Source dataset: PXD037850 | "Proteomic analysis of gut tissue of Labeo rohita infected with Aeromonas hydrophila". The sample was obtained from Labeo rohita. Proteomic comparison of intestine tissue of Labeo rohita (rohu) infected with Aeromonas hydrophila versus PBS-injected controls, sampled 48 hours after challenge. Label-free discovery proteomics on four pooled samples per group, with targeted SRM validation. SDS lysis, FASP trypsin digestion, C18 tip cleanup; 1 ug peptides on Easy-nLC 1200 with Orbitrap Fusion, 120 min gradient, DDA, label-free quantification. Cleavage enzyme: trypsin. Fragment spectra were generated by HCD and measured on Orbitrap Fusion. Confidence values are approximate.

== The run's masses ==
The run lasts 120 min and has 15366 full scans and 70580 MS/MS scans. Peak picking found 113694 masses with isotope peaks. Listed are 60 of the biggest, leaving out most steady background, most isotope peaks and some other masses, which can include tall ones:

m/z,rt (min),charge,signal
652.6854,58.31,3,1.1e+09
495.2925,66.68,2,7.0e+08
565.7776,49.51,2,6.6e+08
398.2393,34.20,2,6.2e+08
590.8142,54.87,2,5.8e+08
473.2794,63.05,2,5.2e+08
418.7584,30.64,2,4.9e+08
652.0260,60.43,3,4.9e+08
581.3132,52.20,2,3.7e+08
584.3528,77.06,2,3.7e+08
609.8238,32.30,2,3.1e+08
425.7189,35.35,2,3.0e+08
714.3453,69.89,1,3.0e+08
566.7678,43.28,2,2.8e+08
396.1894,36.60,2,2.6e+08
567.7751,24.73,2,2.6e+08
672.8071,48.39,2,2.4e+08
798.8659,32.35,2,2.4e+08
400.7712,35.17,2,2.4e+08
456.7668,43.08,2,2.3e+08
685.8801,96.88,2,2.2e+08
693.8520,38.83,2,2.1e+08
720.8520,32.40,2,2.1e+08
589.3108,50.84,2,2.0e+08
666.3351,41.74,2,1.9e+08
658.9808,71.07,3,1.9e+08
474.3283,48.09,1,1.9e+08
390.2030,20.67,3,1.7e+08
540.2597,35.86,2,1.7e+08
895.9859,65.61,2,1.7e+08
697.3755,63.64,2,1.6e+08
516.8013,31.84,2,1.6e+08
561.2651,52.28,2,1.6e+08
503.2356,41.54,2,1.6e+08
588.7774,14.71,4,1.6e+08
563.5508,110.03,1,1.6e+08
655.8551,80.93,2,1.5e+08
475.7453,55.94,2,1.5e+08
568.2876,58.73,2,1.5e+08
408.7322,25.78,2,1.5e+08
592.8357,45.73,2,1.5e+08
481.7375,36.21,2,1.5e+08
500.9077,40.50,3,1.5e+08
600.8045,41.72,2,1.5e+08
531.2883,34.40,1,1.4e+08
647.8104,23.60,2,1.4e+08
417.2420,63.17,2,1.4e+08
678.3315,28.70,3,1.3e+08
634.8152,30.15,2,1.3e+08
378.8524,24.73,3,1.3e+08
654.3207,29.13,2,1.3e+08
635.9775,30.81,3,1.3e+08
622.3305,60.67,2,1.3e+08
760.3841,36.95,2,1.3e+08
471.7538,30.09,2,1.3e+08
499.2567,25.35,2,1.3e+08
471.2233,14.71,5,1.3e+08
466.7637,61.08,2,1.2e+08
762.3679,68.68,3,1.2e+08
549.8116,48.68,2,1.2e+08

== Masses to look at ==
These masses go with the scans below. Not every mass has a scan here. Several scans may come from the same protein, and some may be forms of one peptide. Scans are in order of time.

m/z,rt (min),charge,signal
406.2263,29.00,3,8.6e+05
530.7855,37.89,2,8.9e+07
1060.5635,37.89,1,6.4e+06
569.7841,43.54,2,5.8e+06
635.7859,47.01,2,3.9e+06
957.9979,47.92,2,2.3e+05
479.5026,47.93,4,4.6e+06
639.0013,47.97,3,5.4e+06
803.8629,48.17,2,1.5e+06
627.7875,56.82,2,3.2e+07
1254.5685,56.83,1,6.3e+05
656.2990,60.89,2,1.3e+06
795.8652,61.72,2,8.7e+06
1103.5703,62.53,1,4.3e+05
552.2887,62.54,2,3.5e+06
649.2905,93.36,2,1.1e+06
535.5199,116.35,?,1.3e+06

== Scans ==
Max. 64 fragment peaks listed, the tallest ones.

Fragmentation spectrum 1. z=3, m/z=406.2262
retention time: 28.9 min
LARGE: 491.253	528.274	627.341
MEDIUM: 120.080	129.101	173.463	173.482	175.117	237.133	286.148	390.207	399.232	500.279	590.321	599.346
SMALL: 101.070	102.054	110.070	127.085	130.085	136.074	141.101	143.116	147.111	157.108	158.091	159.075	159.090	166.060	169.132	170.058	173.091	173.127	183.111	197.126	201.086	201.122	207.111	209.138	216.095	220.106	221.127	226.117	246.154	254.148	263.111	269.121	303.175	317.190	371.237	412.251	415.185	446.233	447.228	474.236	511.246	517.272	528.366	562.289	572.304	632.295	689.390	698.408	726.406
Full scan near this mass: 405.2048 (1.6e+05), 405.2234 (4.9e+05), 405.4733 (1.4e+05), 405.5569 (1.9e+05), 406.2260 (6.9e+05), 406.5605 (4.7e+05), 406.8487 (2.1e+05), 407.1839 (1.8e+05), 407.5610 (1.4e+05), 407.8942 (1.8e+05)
Ions assigned:
175.117,y1 +R
303.175,y2 +Q
390.207,y3 +S
491.253,y4 +T
590.321,y5 +V
689.390,y6 +V
286.148,b2 +RE
399.232,b3 +I
528.274,b4 +E
627.341,b5 +V
726.406,b6 +V
157.108,y1-18
158.091,y1-17
269.121,b2-17
511.246,b4-17
371.237,a3
500.279,a4
599.346,a5
173.127,int VT-28
183.111,int VT-18
201.122,int VT
216.095,int SQ
101.070,imm Q
102.054,imm E
Putative peptide: REIEVVTSQR
Chance of being right: 0.99
From: Desmin (H4Q32_011882, A0ABQ8MKH9)

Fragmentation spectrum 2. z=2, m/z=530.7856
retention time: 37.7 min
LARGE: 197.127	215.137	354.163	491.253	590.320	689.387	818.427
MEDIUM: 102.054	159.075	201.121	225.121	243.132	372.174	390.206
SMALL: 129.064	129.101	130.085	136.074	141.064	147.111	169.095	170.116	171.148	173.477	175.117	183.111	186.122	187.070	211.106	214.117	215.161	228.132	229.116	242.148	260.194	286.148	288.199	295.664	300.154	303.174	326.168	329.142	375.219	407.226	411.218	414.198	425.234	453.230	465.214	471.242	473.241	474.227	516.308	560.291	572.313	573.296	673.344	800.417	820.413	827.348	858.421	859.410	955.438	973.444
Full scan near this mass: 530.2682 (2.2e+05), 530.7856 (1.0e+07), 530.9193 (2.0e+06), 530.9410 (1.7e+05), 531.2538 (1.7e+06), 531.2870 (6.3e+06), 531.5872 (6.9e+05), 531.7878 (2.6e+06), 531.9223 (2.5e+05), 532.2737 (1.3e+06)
Relative to scan 1, this peptide measures about 156.10 Da lighter. The peaks in common include scan 1's y1, y2, y3, y4, y5 and y6. Shifted by that mass: that scan's b3 to 243.132 (b2 here), b4 to 372.174 (b3 here), b5 to 471.242 (b4 here).
Ions assigned:
175.117,y1 +R
303.174,y2 +Q
390.206,y3 +S
491.253,y4 +T
590.320,y5 +V
295.664,y5^2
689.387,y6 +V
818.427,y7 +E
243.132,b2 +EI
372.174,b3 +E
471.242,b4 +V
286.148,y2-17
473.241,y4-18
474.227,y4-17
572.313,y5-18
573.296,y5-17
800.417,y7-18
225.121,b2-18
354.163,b3-18
453.230,b4-18
102.054,a1
215.137,a2
183.111,int VT-18
201.121,int VT
211.106,int EV-18
229.116,int EV
Putative peptide: EIEVVTSQR
Chance of being right: 0.99
From: Desmin (H4Q32_011882, A0ABQ8MKH9)

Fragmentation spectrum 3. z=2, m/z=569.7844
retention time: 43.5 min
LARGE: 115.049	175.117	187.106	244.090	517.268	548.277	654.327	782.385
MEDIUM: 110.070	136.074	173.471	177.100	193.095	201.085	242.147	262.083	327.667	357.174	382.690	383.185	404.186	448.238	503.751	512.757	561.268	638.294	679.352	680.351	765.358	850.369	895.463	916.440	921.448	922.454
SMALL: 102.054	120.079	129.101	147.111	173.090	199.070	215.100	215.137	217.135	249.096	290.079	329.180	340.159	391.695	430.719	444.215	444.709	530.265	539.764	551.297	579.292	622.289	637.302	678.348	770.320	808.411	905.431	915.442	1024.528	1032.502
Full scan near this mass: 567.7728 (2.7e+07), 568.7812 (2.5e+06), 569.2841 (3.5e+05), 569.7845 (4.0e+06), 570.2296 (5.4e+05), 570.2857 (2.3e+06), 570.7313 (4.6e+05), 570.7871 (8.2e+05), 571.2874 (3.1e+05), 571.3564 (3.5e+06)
Ions assigned:
175.117,y1 +R
404.186,y3 +ND
517.268,y4 +L
654.327,y5 +H
327.667,y5^2
782.385,y6 +Q
391.695,y6^2
895.463,y7 +L
448.238,y7^2
512.757,y8^2 +E
115.049,b1 +[+43.0058]-A
244.090,b2 +E
357.174,b3 +L
622.289,b5 +QH
637.302,y5-17
765.358,y6-17
382.690,y6-18^2
383.185,y6-17^2
503.751,y8-18^2
329.180,a3
561.268,precursor-17^2
242.147,int LQ
102.054,imm E
110.070,imm H
Putative peptide: [+43.0058]-AELQHLNDR
Chance of being right: 0.90
From: Desmin (H4Q32_011882, A0ABQ8MKH9)

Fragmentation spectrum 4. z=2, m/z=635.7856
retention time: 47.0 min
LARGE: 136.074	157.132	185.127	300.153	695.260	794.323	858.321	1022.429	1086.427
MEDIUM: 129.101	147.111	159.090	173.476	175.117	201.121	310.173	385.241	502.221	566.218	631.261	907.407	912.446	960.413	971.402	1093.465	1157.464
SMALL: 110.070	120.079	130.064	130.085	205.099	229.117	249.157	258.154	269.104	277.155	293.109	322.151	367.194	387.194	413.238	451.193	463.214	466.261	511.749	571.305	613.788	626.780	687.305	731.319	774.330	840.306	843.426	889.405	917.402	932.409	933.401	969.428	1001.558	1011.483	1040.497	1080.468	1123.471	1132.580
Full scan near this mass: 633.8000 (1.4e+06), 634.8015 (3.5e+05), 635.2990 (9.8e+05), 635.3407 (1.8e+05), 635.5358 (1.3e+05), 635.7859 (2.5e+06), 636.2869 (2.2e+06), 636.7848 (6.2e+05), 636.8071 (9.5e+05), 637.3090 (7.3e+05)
Ions assigned:
175.117,y1 +R
322.151,y2 +M[+15.9949]
451.193,y3 +E
566.218,y4 +D
695.260,y5 +E
858.321,y6 +Y
971.402,y7 +L
1086.427,y8 +D
1157.464,y9 +A
185.127,b2 +IA
300.153,b3 +D
413.238,b4 +L
258.154,y2-64
387.194,y3-64
502.221,y4-64
631.261,y5-64
794.323,y6-64
840.306,y6-18
907.407,y7-64
1022.429,y8-64
1093.465,y9-64
157.132,a2
385.241,a4
201.121,int DL-28
229.117,int DL
293.109,int YE
463.214,int ADLY
136.074,imm Y
Putative peptide: IADLYEDEM[+15.9949]R
Chance of being right: 0.99
From: Desmin (H4Q32_011882, A0ABQ8MKH9)

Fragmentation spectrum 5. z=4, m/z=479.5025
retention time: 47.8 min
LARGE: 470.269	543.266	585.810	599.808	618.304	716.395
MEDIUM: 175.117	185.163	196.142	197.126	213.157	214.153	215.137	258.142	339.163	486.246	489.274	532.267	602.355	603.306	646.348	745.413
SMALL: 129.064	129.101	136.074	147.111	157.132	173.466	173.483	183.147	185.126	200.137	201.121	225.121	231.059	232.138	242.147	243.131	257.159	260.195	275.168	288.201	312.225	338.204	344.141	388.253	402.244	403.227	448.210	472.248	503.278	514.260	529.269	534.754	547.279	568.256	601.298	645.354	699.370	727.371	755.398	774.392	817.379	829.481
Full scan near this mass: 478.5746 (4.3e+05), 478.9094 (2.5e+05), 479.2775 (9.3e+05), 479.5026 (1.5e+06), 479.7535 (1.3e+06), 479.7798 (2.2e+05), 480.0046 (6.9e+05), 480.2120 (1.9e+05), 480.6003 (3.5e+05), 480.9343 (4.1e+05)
Ions assigned:
147.111,y1 +K
275.168,y2 +Q
388.253,y3 +L
503.278,y4 +D
618.304,y5 +D
472.248,b4
486.246,b8^2
543.266,b9^2 +N
599.808,b10^2 +L
129.101,y1-18
257.159,y2-18
258.142,y2-17
534.754,b9-17^2
344.141,int DDL
514.260,int EVER
Putative peptide: SRVEVERDNLVDDLQK
Chance of being right: 0.99
From: Desmin (H4Q32_011882, A0ABQ8MKH9)
Likely co-fragmented peptide: QINLSNIR (2+), giving y1 175.117, b2 242.147, y2 288.201, y3 402.244, y4 489.274, y5 602.355, y6 716.395, y7 829.481

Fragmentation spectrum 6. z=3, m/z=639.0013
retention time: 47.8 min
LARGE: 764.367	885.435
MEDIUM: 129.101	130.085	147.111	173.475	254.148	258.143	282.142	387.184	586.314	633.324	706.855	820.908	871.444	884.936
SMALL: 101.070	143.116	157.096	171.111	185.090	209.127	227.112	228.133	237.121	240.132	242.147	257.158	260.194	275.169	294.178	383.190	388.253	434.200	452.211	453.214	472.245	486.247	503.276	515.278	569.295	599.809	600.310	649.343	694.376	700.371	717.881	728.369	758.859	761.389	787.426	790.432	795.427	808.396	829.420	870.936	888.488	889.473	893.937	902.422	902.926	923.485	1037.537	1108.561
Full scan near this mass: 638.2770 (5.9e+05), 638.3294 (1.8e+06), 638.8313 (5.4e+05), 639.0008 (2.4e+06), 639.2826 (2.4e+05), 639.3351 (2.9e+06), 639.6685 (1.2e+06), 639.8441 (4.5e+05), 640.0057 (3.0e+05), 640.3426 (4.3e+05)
The same neutral mass as scan 5, in a different charge state and at about the same time. Recurring here: scan 5's b4, b8^2, b10^2, y1, y2, y3 and y4.
Ions assigned:
147.111,y1 +K
275.169,y2 +Q
388.253,y3 +L
503.276,y4 +D
472.245,b4
486.247,b8^2
599.809,b10^2 +NL
649.343,b11^2 +V
706.855,b12^2 +D
764.367,b13^2 +D
820.908,b14^2 +L
884.936,b15^2 +Q
129.101,y1-18
130.085,y1-17
257.158,y2-18
258.143,y2-17
227.112,b2-17
633.324,precursor-17^3
228.133,int NL
242.147,int LQ
101.070,imm Q
600.310,b10^2+i
885.435,b15^2+i
Putative peptide: SRVEVERDNLVDDLQK
Chance of being right: 0.99
From: Desmin (H4Q32_011882, A0ABQ8MKH9)

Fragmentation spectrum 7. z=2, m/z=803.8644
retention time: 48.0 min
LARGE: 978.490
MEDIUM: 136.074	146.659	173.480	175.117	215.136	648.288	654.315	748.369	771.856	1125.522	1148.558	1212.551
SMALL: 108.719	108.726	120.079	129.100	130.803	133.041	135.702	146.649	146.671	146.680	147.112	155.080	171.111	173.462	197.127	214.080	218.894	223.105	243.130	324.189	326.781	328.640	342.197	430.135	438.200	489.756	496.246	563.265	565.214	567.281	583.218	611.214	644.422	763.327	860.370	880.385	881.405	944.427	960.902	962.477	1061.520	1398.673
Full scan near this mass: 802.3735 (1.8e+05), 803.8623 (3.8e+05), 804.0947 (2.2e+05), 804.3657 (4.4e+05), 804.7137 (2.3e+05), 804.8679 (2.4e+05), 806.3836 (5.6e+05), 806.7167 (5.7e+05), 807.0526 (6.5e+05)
Ions assigned:
175.117,y1 +R
496.246,y4 +GYT
567.281,y5 +A
654.315,y6 +S
978.490,y9 +PNL
1125.522,y10 +M[+15.9949]
563.265,y10^2
1212.551,y11 +S
1061.520,y10-64
1148.558,y11-64
214.080,b3-18
771.856,precursor-64^2
136.074,imm Y
Putative peptide: GSSYSM[+15.9949]PNLSAGYTR
Chance of being right: 0.99
From: Desmin (H4Q32_011882, A0ABQ8MKH9)

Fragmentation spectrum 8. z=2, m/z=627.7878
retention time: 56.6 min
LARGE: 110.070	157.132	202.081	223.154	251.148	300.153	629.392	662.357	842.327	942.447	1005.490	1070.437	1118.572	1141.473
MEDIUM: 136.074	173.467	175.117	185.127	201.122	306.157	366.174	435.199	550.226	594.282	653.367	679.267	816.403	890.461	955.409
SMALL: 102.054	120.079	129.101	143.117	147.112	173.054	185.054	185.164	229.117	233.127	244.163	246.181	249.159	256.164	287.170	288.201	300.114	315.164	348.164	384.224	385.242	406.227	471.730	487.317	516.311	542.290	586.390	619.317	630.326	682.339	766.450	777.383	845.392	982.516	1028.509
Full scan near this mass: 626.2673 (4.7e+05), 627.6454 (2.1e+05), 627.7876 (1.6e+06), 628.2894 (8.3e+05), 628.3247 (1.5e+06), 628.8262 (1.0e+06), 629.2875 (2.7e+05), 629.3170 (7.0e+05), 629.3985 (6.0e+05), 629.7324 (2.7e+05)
Relative to scan 4, this peptide measures about 16.00 Da lighter. The peaks in common include scan 4's b2, b3 and y1. Moved by the same mass: scan 4's y2 to 306.157, y3 to 435.199, y4 to 550.226, y5 to 679.267, y6 to 842.327.
Ions assigned:
175.117,y1 +R
306.157,y2 +M
435.199,y3 +E
550.226,y4 +D
679.267,y5 +E
842.327,y6 +Y
955.409,y7 +L
1070.437,y8 +D
1141.473,y9 +A
185.127,b2 +IA
300.153,b3 +D
157.132,a2
102.054,imm E
136.074,imm Y
Putative peptide: IADLYEDEMR
Chance of being right: 0.99
From: Desmin (H4Q32_011882, A0ABQ8MKH9)

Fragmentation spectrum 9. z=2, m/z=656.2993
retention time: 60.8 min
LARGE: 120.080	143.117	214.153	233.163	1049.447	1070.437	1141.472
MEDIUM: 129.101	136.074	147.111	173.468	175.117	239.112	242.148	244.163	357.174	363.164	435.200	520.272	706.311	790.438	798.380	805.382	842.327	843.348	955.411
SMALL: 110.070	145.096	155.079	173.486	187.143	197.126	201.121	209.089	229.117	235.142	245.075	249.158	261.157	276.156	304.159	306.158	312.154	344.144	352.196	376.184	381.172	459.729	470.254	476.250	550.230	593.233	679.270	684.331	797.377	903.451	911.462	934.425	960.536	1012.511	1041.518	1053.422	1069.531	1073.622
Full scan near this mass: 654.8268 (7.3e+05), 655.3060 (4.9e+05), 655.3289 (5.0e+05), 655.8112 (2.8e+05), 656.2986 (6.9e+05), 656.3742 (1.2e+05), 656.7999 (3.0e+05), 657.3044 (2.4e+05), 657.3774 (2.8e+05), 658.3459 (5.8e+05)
Compared with scan 8, this peptide measures about 57.02 Da heavier. The peaks in common include that scan's y1, y2, y3, y5, y6, y7, y8 and y9. Moved by the same mass: that scan's b2 to 242.148, b3 to 357.174.
Ions assigned:
175.117,y1 +R
306.158,y2 +M
435.200,y3 +E
679.270,y5 +ED
842.327,y6 +Y
955.411,y7 +L
1070.437,y8 +D
1141.472,y9 +A
242.148,b2 +[+57.0215]-IA
357.174,b3 +D
470.254,b4 +L
143.117,a1
214.153,a2
201.121,int DL-28
229.117,int DL
245.075,int ED
136.074,imm Y
Putative peptide: [+57.0215]-IADLYEDEMR
Chance of being right: 0.75
From: Desmin (H4Q32_011882, A0ABQ8MKH9), if the peptide is right

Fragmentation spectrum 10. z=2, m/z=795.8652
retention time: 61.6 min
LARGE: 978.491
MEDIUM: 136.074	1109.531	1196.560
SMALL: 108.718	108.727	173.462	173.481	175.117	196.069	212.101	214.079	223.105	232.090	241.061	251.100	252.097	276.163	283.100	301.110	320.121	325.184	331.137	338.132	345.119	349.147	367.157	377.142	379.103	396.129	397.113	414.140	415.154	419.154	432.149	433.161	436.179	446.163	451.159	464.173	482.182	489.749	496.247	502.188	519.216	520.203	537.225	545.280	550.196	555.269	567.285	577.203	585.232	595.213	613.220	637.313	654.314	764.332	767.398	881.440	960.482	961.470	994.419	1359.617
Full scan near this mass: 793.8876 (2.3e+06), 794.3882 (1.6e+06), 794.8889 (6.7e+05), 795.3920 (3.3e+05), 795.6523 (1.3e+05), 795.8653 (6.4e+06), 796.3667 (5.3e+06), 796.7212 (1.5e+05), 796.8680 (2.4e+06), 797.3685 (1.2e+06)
Against scan 7, this peptide measures about 16.00 Da lighter. Shared peaks include scan 7's y1, y4, y5, y6 and y9. Moved by the same mass, divided by the ion's charge: scan 7's y10 to 1109.531, y10^2 to 555.269, y11 to 1196.560.
Ions assigned:
175.117,y1 +R
276.163,y2 +T
496.247,y4 +GY
567.285,y5 +A
654.314,y6 +S
767.398,y7 +L
881.440,y8 +N
978.491,y9 +P
489.749,y9^2
1109.531,y10 +M
555.269,y10^2
1196.560,y11 +S
1359.617,y12 +Y
232.090,b3 +GSS
482.182,b5 +YS
613.220,b6 +M
960.482,y9-18
961.470,y9-17
214.079,b3-18
377.142,b4-18
464.173,b5-18
595.213,b6-18
585.232,a6
212.101,int PN
223.105,int SY-28
251.100,int SY
320.121,int SSY-18
325.184,int PNL
338.132,int SSY
136.074,imm Y
Putative peptide: GSSYSMPNLSAGYTR
Chance of being right: 0.99
From: Desmin (H4Q32_011882, A0ABQ8MKH9)

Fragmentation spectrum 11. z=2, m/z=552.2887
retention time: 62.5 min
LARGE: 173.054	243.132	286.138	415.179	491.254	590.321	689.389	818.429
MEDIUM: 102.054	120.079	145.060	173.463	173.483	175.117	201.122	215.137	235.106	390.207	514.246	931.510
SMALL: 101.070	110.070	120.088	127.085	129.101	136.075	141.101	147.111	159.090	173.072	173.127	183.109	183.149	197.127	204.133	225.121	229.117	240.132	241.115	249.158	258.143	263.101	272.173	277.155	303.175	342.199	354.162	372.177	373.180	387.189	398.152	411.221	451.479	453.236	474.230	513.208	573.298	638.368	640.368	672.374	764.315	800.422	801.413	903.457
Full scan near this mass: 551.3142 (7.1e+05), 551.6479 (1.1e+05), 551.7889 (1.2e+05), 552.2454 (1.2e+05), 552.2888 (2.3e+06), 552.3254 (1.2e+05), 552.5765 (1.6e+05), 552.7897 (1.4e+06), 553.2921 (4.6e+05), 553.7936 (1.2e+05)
Relative to scan 2, the neutral mass is about 43.01 Da heavier. The peaks in common include that scan's y1, y2, y3, y4, y5, y6 and y7. Moved by the same mass: scan 2's b2 to 286.138, b3 to 415.179, b4 to 514.246.
Ions assigned:
175.117,y1 +R
303.175,y2 +Q
390.207,y3 +S
491.254,y4 +T
590.321,y5 +V
689.389,y6 +V
818.429,y7 +E
931.510,y8 +I
173.054,b1 +[+43.0058]-E
286.138,b2 +I
415.179,b3 +E
514.246,b4 +V
373.180,y3-17
474.230,y4-17
573.298,y5-17
800.422,y7-18
145.060,a1
258.143,a2
387.189,a3
173.127,int VT-28
183.109,int VT-18
201.122,int VT
215.137,int IE-28
225.121,int IE-18
229.117,int EV
243.132,int IE
342.199,int IEV
101.070,imm Q
102.054,imm E
Putative peptide: [+43.0058]-EIEVVTSQR
Chance of being right: 0.90
From: Desmin (H4Q32_011882, A0ABQ8MKH9)

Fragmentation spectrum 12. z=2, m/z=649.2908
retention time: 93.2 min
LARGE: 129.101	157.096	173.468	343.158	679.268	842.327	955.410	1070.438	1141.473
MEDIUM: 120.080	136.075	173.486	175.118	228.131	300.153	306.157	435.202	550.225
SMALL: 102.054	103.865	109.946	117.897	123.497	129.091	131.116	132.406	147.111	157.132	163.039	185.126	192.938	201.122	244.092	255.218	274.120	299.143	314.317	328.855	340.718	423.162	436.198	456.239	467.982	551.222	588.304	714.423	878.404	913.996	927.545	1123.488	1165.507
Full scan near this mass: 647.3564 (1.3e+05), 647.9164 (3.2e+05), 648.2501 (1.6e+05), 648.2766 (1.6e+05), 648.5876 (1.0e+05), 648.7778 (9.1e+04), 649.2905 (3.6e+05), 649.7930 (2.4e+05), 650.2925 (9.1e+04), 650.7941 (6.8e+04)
Compared with scan 8, this peptide measures about 43.01 Da heavier. Recurring here: that scan's y2, y3, y4, y5, y6, y7, y8 and y9. Shifted by that mass: scan 8's b2 to 228.131, b3 to 343.158.
Ions assigned:
175.118,y1 +R
306.157,y2 +M
435.202,y3 +E
550.225,y4 +D
679.268,y5 +E
842.327,y6 +Y
955.410,y7 +L
1070.438,y8 +D
1141.473,y9 +A
157.096,b1 +[+43.0058]-I
228.131,b2 +A
343.158,b3 +D
456.239,b4 +L
129.101,a1
300.153,int ADL
102.054,imm E
136.075,imm Y
Putative peptide: [+43.0058]-IADLYEDEMR
Chance of being right: 0.85
From: Desmin (H4Q32_011882, A0ABQ8MKH9)

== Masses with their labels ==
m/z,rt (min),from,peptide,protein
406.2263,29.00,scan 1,REIEVVTSQR,Desmin (A0ABQ8MKH9)
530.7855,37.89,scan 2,EIEVVTSQR,Desmin (A0ABQ8MKH9)
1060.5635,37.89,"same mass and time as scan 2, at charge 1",EIEVVTSQR,Desmin (A0ABQ8MKH9)
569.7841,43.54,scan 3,[+43.0058]-AELQHLNDR,Desmin (A0ABQ8MKH9)
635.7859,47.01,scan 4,IADLYEDEM[+15.9949]R,Desmin (A0ABQ8MKH9)
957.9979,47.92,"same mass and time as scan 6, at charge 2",SRVEVERDNLVDDLQK,Desmin (A0ABQ8MKH9)
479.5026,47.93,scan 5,SRVEVERDNLVDDLQK,Desmin (A0ABQ8MKH9)
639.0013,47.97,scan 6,SRVEVERDNLVDDLQK,Desmin (A0ABQ8MKH9)
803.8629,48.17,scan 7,GSSYSM[+15.9949]PNLSAGYTR,Desmin (A0ABQ8MKH9)
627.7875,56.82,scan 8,IADLYEDEMR,Desmin (A0ABQ8MKH9)
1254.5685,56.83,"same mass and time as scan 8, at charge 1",IADLYEDEMR,Desmin (A0ABQ8MKH9)
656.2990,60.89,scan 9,[+57.0215]-IADLYEDEMR (uncertain),"Desmin (A0ABQ8MKH9), if the peptide is right"
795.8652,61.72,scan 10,GSSYSMPNLSAGYTR,Desmin (A0ABQ8MKH9)
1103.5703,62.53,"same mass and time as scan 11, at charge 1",[+43.0058]-EIEVVTSQR,Desmin (A0ABQ8MKH9)
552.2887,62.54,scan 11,[+43.0058]-EIEVVTSQR,Desmin (A0ABQ8MKH9)
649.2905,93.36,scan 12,[+43.0058]-IADLYEDEMR,Desmin (A0ABQ8MKH9)
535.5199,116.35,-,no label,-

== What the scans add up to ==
- Scans 1, 2, 3, 4, 5, 6, 7, 8, 10, 11 and 12: 6 peptides of Desmin (H4Q32_011882, A0ABQ8MKH9). These scans cover residues 67-81, 111-119, 152-161 and 165-190 of its 504 residues. Scan 9 may belong here too.